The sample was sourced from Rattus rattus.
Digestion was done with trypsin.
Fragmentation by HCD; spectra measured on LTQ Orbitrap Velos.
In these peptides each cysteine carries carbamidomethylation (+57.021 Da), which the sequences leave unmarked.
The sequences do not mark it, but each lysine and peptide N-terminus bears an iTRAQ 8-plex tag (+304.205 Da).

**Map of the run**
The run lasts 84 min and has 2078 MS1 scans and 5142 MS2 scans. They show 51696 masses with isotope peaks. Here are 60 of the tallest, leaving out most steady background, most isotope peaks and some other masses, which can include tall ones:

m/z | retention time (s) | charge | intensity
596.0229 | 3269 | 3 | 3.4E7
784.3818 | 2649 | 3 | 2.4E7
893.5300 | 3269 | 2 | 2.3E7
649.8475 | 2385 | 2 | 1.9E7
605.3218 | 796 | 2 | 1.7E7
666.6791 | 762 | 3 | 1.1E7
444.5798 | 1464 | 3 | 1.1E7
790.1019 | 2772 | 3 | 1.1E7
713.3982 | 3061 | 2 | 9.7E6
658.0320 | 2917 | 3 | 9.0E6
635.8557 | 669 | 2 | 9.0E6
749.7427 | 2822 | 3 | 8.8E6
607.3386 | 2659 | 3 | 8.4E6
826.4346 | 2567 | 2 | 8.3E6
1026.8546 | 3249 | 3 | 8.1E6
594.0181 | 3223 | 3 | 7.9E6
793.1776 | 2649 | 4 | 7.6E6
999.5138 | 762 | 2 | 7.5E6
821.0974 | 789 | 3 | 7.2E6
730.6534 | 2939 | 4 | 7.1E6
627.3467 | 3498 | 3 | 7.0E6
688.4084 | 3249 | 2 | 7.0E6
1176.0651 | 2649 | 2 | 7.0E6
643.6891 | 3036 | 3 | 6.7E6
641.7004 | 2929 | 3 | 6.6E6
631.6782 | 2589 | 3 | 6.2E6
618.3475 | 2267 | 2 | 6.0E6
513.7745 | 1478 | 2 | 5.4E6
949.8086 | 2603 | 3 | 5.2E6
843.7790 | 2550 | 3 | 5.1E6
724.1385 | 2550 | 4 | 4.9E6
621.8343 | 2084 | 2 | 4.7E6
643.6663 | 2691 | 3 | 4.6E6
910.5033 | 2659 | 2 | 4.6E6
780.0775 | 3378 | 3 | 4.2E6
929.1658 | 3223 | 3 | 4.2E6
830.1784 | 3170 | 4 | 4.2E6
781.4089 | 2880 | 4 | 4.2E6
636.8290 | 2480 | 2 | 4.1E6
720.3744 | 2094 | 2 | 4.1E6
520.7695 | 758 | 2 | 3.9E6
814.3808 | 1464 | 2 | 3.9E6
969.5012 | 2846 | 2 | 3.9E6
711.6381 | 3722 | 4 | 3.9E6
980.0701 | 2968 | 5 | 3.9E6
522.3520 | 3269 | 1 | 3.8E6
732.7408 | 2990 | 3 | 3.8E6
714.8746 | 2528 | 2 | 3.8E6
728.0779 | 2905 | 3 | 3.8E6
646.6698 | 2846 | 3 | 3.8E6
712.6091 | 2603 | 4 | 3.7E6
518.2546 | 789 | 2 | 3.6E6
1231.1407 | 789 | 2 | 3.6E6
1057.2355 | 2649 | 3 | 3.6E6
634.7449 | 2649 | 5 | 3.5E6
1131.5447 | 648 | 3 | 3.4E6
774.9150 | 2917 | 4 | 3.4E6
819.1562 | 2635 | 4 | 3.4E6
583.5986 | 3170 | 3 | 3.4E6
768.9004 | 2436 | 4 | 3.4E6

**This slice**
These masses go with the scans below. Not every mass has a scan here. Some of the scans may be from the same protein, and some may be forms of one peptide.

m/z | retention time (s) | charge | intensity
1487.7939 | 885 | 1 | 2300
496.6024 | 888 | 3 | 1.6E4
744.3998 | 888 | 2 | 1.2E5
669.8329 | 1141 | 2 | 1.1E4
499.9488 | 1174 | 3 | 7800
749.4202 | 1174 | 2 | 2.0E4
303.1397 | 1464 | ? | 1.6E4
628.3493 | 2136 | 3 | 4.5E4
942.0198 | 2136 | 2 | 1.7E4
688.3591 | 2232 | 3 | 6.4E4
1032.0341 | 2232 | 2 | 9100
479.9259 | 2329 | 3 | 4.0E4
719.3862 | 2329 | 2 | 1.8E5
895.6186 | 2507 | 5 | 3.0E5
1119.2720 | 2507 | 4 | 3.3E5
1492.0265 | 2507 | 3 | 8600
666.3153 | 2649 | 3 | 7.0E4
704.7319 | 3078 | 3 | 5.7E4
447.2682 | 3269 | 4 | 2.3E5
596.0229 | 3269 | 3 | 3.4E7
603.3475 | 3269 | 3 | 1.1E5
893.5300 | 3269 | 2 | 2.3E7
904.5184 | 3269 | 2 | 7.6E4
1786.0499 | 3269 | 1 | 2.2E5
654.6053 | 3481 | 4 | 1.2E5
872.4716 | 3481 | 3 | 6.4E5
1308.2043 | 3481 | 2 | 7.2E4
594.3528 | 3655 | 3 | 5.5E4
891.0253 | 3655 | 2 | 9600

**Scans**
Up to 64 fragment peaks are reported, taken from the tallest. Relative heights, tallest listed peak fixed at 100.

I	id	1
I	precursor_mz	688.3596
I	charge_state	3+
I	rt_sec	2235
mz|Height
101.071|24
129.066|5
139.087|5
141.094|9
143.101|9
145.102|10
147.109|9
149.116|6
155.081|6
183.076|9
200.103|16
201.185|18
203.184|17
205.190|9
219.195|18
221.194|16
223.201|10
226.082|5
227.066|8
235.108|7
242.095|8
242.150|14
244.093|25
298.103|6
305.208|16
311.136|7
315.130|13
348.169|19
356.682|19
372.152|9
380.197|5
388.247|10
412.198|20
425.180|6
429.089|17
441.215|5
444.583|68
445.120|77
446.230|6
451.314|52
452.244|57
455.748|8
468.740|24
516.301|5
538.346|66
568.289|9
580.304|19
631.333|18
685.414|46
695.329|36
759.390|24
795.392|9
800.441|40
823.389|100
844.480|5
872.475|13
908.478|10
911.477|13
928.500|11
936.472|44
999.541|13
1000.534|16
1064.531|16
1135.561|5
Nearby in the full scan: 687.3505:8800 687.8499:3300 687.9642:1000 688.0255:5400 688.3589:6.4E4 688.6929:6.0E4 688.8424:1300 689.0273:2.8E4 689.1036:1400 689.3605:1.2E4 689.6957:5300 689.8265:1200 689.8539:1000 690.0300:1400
Candidates: {"M[Oxidation]QDQLQAQDFSK": 0.99}
Explained peaks: 451.314 [y1], 538.346 [y2], 685.414 [y3], 800.441 [y4], 928.500 [y5], 999.541 [y6], 452.244 [b1], 580.304 [b2], 695.329 [b3], 823.389 [b4], 936.472 [b5], 1064.531 [b6], 1135.561 [b7], 911.477 [y5-NH3], 455.748 [y5-H2O^2], 516.301 [b2-CH4SO], 631.333 [b3-CH4SO], 759.390 [b4-CH4SO], 872.475 [b5-CH4SO], 1000.534 [b6-CH4SO], 795.392 [a4], 908.478 [a5], 200.103 [QA internal], 235.108 [FS internal], 242.150 [QL internal], 244.093 [QD internal], 315.130 [AQD internal], 372.152 [QDQ internal], 101.071 [imm. Q], 305.208 [cleaved tag]

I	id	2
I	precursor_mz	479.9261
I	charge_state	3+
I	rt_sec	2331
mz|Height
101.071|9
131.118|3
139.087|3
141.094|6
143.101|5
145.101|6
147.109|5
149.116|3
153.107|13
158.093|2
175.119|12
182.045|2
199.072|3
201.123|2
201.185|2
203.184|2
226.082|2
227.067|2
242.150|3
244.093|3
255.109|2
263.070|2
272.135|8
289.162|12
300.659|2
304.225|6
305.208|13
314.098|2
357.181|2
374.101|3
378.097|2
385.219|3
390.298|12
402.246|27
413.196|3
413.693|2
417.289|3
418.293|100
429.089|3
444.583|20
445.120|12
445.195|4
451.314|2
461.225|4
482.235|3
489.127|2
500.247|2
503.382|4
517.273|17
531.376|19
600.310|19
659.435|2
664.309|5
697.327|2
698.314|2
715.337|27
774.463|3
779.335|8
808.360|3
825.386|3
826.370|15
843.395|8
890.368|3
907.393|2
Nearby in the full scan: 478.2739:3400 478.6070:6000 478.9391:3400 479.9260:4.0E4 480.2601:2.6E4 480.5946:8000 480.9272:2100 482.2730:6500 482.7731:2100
Candidates: {"LLQDM[Oxidation]DINR": 0.99}
Explained peaks: 175.119 [y1], 289.162 [y2], 402.246 [y3], 517.273 [y4], 664.309 [y5], 779.335 [y6], 907.393 [y7], 418.293 [b1], 531.376 [b2], 659.435 [b3], 774.463 [b4], 158.093 [y1-NH3], 272.135 [y2-NH3], 385.219 [y3-NH3], 500.247 [y4-NH3], 600.310 [y5-CH4SO], 715.337 [y6-CH4SO], 843.395 [y7-CH4SO], 890.368 [y7-NH3], 445.195 [y7-H2O^2], 390.298 [a1], 503.382 [a2], 242.150 [LQ internal], 244.093 [QD internal], 263.070 [DM[Oxidation] internal], 357.181 [LQD internal], 378.097 [DM[Oxidation]D internal], 101.071 [imm. Q], 305.208 [cleaved tag]

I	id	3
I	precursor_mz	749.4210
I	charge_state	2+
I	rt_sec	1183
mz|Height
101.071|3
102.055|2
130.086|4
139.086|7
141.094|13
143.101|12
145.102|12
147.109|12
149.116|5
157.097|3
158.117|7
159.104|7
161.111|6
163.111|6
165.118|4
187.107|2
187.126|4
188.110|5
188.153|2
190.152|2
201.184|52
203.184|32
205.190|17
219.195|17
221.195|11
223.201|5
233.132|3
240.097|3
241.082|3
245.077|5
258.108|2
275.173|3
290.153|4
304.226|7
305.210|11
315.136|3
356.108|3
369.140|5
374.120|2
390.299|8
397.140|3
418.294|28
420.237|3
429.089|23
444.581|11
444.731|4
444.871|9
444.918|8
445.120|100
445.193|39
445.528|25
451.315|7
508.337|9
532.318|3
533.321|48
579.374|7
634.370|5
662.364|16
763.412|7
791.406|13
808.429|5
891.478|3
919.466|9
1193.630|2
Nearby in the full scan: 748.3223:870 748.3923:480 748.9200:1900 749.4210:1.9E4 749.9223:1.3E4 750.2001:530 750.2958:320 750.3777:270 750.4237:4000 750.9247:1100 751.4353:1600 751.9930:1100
Candidates: {"LDEEQAGK": 0.99}
Explained peaks: 451.315 [y1], 508.337 [y2], 579.374 [y3], 418.294 [b1], 533.321 [b2], 662.364 [b3], 791.406 [b4], 919.466 [b5], 390.299 [a1], 634.370 [a3], 763.412 [a4], 891.478 [a5], 356.108 [DEE-H2O internal], 374.120 [DEE internal], 101.071 [imm. Q], 102.055 [imm. E], 305.210 [cleaved tag]

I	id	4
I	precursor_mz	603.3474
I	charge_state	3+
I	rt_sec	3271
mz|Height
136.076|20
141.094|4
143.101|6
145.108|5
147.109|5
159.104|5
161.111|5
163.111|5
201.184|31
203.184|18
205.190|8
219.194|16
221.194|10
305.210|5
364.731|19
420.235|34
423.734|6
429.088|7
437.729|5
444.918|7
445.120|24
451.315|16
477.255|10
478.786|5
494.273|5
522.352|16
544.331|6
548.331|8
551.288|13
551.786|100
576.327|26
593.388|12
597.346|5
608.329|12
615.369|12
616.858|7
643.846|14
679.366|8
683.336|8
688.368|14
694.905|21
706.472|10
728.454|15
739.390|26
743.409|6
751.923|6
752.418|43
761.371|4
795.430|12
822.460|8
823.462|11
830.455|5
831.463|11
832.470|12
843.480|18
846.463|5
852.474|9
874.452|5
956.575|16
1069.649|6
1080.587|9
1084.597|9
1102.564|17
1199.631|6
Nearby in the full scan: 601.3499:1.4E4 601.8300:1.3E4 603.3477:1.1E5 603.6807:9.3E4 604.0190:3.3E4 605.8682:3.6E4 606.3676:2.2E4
Candidates: {"DGVYILDLAAK + a sodium ion in place of a proton (+21.982 Da) (site open)": 0.90}
Explained peaks: 451.315 [y1], 522.352 [y2], 593.388 [y3], 706.472 [y4], 843.480 [y5], 956.575 [y6], 478.786 [y6^2], 1069.649 [y7], 616.858 [y8^2], 694.905 [y10^2], 420.235 [b1], 477.255 [b2], 576.327 [b3], 739.390 [b4], 852.474 [b5], 1102.564 [b7], 548.331 [a3], 597.346 [precursor-H2O^3], 136.076 [imm. Y], 305.210 [cleaved tag]

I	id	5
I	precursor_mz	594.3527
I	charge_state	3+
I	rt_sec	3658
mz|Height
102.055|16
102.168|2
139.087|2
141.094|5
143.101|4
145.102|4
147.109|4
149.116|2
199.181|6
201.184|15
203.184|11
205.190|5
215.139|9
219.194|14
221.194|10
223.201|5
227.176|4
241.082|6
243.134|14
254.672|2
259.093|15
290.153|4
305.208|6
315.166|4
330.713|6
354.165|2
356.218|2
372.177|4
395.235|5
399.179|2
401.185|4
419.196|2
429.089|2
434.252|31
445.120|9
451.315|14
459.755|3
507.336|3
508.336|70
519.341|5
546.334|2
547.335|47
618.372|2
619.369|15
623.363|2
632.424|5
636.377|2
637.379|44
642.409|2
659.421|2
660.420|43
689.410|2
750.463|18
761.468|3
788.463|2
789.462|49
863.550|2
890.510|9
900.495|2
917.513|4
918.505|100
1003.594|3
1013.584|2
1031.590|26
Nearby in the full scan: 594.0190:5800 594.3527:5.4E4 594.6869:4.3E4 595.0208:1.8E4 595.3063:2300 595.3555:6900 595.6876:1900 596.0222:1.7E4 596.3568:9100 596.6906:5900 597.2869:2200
Candidates: {"ELLEELLEGK": 0.99}
Explained peaks: 451.315 [y1], 508.336 [y2], 254.672 [y2^2], 637.379 [y3], 750.463 [y4], 863.550 [y5], 434.252 [b1], 547.335 [b2], 660.420 [b3], 789.462 [b4], 918.505 [b5], 1031.590 [b6], 619.369 [y3-H2O], 642.409 [b3-H2O], 900.495 [b5-H2O], 1013.584 [b6-H2O], 519.341 [a2], 632.424 [a3], 761.468 [a4], 890.510 [a5], 1003.594 [a6], 199.181 [LL-CO internal], 215.139 [LE-CO internal], 227.176 [LL internal], 241.082 [EE-H2O internal], 243.134 [LE internal], 259.093 [EE internal], 354.165 [LEE-H2O internal], 356.218 [LLE internal], 372.177 [LEE internal], 102.055 [imm. E], 305.208 [cleaved tag]

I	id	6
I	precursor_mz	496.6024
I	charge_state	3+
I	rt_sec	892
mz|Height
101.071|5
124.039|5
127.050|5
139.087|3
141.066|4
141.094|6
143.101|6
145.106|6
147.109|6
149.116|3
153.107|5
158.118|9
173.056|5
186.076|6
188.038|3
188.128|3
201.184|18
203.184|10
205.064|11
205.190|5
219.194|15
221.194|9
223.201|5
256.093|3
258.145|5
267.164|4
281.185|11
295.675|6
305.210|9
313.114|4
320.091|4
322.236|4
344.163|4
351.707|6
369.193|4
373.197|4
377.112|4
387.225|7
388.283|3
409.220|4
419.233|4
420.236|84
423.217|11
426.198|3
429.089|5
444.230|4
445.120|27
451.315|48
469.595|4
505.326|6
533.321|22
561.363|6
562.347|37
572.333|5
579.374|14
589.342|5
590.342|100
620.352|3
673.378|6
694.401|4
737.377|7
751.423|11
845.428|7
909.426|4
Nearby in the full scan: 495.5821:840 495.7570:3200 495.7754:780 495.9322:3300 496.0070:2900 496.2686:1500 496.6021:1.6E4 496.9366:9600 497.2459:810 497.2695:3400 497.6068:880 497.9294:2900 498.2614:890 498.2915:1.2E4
Candidates: {"DLGM[Oxidation]GDQK": 0.99}
Explained peaks: 451.315 [y1], 579.374 [y2], 694.401 [y3], 751.423 [y4], 420.236 [b1], 533.321 [b2], 590.342 [b3], 737.377 [b4], 909.426 [b6], 561.363 [y2-H2O], 572.333 [b3-H2O], 673.378 [b4-CH4SO], 845.428 [b6-CH4SO], 505.326 [a2], 562.347 [a3], 173.056 [GD internal], 205.064 [GM[Oxidation] internal], 320.091 [M[Oxidation]GD internal], 377.112 [GM[Oxidation]GD internal], 101.071 [imm. Q], 305.210 [cleaved tag]

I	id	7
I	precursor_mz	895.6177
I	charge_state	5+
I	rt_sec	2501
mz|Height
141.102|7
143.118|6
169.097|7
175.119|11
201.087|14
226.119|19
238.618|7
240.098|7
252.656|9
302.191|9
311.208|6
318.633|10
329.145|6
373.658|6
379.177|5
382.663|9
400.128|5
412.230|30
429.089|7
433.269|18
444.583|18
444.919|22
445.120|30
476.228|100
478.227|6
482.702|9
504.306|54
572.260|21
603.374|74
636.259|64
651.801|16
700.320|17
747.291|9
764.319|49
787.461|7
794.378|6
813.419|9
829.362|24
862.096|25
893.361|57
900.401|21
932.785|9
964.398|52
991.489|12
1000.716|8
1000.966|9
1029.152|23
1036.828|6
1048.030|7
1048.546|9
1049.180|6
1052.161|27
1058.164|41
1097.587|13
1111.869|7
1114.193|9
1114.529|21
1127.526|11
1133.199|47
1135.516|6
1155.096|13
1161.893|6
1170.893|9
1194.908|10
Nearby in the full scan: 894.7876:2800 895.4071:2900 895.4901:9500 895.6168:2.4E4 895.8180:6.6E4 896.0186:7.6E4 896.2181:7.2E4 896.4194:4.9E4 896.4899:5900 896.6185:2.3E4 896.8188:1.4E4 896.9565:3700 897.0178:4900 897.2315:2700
Candidates: {"QAVPSIGSQANSEDRHLVDQM[Oxidation]PDSSDSPAGLAEQCPGM[Oxidation]R": 0.99}
Explained peaks: 175.119 [y1], 379.177 [y3], 476.228 [y4], 238.618 [y4^2], 636.259 [y5], 318.633 [y5^2], 764.319 [y6], 382.663 [y6^2], 893.361 [y7], 964.398 [y8], 482.702 [y8^2], 651.801 [y12^2], 433.269 [b1], 504.306 [b2], 603.374 [b3], 787.461 [b5], 1097.587 [b18^2], 1155.096 [b19^2], 862.096 [b21^3], 932.785 [b23^3], 1029.152 [b26^3], 1058.164 [b27^3], 1114.193 [b29^3], 1133.199 [b30^3], 1170.893 [b31^3], 412.230 [y4-CH4SO], 572.260 [y5-CH4SO], 700.320 [y6-CH4SO], 747.291 [y6-NH3], 829.362 [y7-CH4SO], 900.401 [y8-CH4SO], 141.102 [PA-CO internal], 169.097 [PA internal], 201.087 [AE internal], 226.119 [PAG internal], 329.145 [AEQ internal], 1114.529 [b29^3 isotope]

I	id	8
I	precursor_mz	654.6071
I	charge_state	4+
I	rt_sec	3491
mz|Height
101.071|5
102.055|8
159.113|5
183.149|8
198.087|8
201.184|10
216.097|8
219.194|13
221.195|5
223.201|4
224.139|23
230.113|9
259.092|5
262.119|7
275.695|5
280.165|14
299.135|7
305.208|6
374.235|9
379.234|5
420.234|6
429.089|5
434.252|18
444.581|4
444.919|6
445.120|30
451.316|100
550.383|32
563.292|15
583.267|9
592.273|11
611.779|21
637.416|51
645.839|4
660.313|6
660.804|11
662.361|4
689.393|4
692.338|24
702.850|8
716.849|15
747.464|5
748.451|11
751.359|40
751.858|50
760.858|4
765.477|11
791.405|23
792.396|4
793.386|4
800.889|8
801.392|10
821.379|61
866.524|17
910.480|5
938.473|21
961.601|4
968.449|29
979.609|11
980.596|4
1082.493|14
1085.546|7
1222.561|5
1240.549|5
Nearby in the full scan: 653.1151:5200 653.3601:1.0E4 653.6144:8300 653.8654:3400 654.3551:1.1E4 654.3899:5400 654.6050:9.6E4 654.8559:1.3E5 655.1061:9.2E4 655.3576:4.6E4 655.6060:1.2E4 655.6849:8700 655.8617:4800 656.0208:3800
Candidates: {"EEEEFNTGPLSVLTQSVK": 0.99}
Explained peaks: 451.316 [y1], 550.383 [y2], 275.695 [y2^2], 637.416 [y3], 765.477 [y4], 866.524 [y5], 979.609 [y6], 434.252 [b1], 563.292 [b2], 692.338 [b3], 821.379 [b4], 968.449 [b5], 1082.493 [b6], 1240.549 [b8], 747.464 [y4-H2O], 748.451 [y4-NH3], 374.235 [y4-H2O^2], 961.601 [y6-H2O], 1222.561 [b8-H2O], 793.386 [a4], 198.087 [NT-H2O internal], 216.097 [NT internal], 230.113 [TQ internal], 259.092 [EE internal], 262.119 [FN internal], 101.071 [imm. Q], 102.055 [imm. E], 305.208 [cleaved tag], 980.596 [y6 isotope]

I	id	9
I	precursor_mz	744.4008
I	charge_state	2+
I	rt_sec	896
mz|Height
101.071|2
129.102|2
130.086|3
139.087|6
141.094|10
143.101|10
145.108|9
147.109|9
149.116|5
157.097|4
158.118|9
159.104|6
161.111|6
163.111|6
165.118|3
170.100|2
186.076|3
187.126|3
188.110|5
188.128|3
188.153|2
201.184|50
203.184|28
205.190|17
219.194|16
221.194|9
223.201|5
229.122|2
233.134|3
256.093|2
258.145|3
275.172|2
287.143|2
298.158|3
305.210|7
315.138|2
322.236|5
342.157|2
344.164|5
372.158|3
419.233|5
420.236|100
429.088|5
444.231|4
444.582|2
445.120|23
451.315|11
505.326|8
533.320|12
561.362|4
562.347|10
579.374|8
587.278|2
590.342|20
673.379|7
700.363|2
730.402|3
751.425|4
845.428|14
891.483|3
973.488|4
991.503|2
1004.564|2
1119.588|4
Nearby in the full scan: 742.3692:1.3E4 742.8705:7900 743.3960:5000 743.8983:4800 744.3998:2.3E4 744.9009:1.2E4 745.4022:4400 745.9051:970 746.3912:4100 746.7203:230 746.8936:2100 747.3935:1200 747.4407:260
The same neutral mass as scan 6, at another charge and at about the same time. The peaks in common include that scan's b1, b2, b3, y1, y2 and y4.
Candidates: {"DLGM[Oxidation]GDQK": 0.99}
Explained peaks: 451.315 [y1], 579.374 [y2], 751.425 [y4], 420.236 [b1], 533.320 [b2], 590.342 [b3], 561.362 [y2-H2O], 891.483 [y6-CH4SO], 1004.564 [y7-CH4SO], 673.379 [b4-CH4SO], 730.402 [b5-CH4SO], 845.428 [b6-CH4SO], 973.488 [b7-CH4SO], 505.326 [a2], 562.347 [a3], 101.071 [imm. Q], 305.210 [cleaved tag]

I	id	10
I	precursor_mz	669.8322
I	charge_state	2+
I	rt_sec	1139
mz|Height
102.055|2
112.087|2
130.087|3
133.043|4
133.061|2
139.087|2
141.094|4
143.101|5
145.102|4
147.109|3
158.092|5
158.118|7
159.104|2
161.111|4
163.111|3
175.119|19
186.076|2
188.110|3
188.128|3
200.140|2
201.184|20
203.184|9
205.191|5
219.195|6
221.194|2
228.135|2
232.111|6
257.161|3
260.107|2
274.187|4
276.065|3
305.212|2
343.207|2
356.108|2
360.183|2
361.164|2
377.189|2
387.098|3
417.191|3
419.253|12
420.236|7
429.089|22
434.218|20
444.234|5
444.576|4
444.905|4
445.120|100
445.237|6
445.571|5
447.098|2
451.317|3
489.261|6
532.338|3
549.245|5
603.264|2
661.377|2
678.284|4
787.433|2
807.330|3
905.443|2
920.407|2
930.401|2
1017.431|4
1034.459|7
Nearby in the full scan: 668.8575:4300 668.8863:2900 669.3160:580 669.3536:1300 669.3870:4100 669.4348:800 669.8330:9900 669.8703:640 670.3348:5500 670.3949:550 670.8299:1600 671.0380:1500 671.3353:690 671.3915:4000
Candidates: {"NLEEDCVR": 0.99}
Explained peaks: 175.119 [y1], 274.187 [y2], 434.218 [y3], 549.245 [y4], 678.284 [y5], 807.330 [y6], 920.407 [y7], 419.253 [b1], 532.338 [b2], 661.377 [b3], 905.443 [b5], 158.092 [y1-NH3], 257.161 [y2-NH3], 417.191 [y3-NH3], 102.055 [imm. E], 112.087 [imm. R-NH3], 133.043 [imm. C(cam)], 305.212 [cleaved tag]

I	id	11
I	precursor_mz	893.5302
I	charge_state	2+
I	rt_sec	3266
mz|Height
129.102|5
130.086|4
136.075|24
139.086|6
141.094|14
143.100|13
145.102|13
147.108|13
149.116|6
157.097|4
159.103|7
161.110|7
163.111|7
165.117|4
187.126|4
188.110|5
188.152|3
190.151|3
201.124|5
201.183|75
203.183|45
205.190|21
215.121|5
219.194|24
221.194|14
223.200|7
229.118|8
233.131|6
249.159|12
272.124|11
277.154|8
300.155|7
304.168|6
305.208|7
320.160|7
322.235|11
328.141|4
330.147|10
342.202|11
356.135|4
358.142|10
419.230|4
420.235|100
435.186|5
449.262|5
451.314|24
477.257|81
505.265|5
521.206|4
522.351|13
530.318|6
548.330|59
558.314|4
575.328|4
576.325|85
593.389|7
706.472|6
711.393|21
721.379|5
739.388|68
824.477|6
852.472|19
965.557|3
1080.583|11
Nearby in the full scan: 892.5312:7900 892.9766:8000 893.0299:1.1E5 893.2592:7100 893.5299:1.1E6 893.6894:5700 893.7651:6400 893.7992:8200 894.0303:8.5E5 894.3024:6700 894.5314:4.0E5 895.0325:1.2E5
Relative to scan 4, this peptide measures about 21.97 Da lighter. Recurring here: that scan's b2, b3, b4, b5, y1, y2, y3 and y4. Moved by the same mass: scan 4's b7 to 1080.583.
Candidates: {"DGVYILDLAAK": 0.99}
Explained peaks: 451.314 [y1], 522.351 [y2], 593.389 [y3], 706.472 [y4], 420.235 [b1], 477.257 [b2], 576.325 [b3], 739.388 [b4], 852.472 [b5], 965.557 [b6], 1080.583 [b7], 558.314 [b3-H2O], 721.379 [b4-H2O], 449.262 [a2], 548.330 [a3], 711.393 [a4], 824.477 [a5], 129.102 [GV-CO internal], 157.097 [GV internal], 201.124 [LD-CO internal], 229.118 [LD internal], 249.159 [YI-CO internal], 277.154 [YI internal], 300.155 [DLA internal], 320.160 [GVY internal], 342.202 [ILD internal], 505.265 [YILD internal], 136.075 [imm. Y], 305.208 [cleaved tag]

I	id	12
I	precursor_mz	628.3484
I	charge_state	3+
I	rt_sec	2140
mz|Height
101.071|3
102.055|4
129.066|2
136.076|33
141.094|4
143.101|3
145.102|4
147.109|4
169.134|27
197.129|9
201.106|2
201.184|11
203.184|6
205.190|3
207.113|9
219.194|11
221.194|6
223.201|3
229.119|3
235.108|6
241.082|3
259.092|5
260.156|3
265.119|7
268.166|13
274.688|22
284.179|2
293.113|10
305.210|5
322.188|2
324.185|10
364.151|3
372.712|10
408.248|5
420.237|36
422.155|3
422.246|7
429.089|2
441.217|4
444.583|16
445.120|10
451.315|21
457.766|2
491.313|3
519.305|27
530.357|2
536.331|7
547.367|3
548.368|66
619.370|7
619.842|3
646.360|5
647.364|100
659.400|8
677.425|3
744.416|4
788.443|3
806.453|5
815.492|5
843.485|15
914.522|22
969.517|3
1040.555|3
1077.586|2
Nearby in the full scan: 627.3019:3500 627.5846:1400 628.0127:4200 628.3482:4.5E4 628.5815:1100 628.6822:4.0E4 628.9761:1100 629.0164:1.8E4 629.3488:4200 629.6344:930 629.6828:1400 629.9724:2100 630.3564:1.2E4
Candidates: {"DVQPVAYEEPK": 0.99}
Explained peaks: 451.315 [y1], 548.368 [y2], 274.688 [y2^2], 806.453 [y4], 969.517 [y5], 1040.555 [y6], 420.237 [b1], 519.305 [b2], 647.364 [b3], 744.416 [b4], 843.485 [b5], 914.522 [b6], 1077.586 [b7], 530.357 [y2-H2O], 659.400 [y3-H2O], 788.443 [y4-H2O], 491.313 [a2], 619.370 [a3], 815.492 [a5], 169.134 [PV-CO internal], 197.129 [PV internal], 207.113 [AY-CO internal], 235.108 [AY internal], 241.082 [EE-H2O internal], 259.092 [EE internal], 265.119 [YE-CO internal], 268.166 [PVA internal], 293.113 [YE internal], 364.151 [AYE internal], 422.155 [YEE internal], 101.071 [imm. Q], 102.055 [imm. E], 136.076 [imm. Y], 305.210 [cleaved tag]

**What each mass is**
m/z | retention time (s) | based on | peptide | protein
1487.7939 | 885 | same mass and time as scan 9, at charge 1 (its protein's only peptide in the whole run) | DLGM[Oxidation]GDQK | Slc9a7 (rests on one peptide)
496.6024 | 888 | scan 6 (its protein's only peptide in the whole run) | DLGM[Oxidation]GDQK | Slc9a7 (rests on one peptide)
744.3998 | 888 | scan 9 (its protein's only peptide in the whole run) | DLGM[Oxidation]GDQK | Slc9a7 (rests on one peptide)
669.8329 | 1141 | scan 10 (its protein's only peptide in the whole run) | NLEEDCVR | Tex9 (rests on one peptide)
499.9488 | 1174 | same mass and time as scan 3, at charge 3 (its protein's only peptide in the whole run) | LDEEQAGK | Ddx24 (rests on one peptide)
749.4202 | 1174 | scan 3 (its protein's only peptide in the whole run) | LDEEQAGK | Ddx24 (rests on one peptide)
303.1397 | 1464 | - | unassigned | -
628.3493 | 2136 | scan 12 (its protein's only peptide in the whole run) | DVQPVAYEEPK | Smad5 (rests on one peptide)
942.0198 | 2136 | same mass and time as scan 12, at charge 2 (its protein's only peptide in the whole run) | DVQPVAYEEPK | Smad5 (rests on one peptide)
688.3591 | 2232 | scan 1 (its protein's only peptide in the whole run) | M[Oxidation]QDQLQAQDFSK | Ehd3 (rests on one peptide)
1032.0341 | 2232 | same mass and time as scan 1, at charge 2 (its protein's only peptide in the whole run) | M[Oxidation]QDQLQAQDFSK | Ehd3 (rests on one peptide)
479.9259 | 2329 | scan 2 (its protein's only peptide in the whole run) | LLQDM[Oxidation]DINR | Lrba (rests on one peptide)
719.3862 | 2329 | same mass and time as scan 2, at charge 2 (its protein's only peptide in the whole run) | LLQDM[Oxidation]DINR | Lrba (rests on one peptide)
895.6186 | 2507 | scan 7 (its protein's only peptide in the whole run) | QAVPSIGSQANSEDRHLVDQM[Oxidation]PDSSDSPAGLAEQCPGM[Oxidation]R | Cdkn1b (rests on one peptide)
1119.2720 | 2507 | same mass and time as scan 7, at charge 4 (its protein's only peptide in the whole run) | QAVPSIGSQANSEDRHLVDQM[Oxidation]PDSSDSPAGLAEQCPGM[Oxidation]R | Cdkn1b (rests on one peptide)
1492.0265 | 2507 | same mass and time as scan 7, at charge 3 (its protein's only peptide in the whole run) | QAVPSIGSQANSEDRHLVDQM[Oxidation]PDSSDSPAGLAEQCPGM[Oxidation]R | Cdkn1b (rests on one peptide)
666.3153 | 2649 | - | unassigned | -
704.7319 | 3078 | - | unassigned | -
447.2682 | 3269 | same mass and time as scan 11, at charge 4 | DGVYILDLAAK | Acly
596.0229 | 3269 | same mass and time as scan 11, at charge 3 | DGVYILDLAAK | Acly
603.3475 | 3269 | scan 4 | DGVYILDLAAK + a sodium ion in place of a proton (+21.982 Da) (site open) | Acly
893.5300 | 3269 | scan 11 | DGVYILDLAAK | Acly
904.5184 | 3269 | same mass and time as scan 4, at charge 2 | DGVYILDLAAK with a sodium ion in place of a proton (+21.982 Da); the site is not settled | Acly
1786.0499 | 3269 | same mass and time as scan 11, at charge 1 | DGVYILDLAAK | Acly
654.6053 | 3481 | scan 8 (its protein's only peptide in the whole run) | EEEEFNTGPLSVLTQSVK | Snrpd2 (rests on one peptide)
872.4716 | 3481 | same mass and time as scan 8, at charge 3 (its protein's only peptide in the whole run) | EEEEFNTGPLSVLTQSVK | Snrpd2 (rests on one peptide)
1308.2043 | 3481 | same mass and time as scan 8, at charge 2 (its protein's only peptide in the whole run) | EEEEFNTGPLSVLTQSVK | Snrpd2 (rests on one peptide)
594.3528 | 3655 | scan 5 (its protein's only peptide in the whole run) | ELLEELLEGK | Cgn (rests on one peptide)
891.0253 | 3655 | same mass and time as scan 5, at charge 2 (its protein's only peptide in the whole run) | ELLEELLEGK | Cgn (rests on one peptide)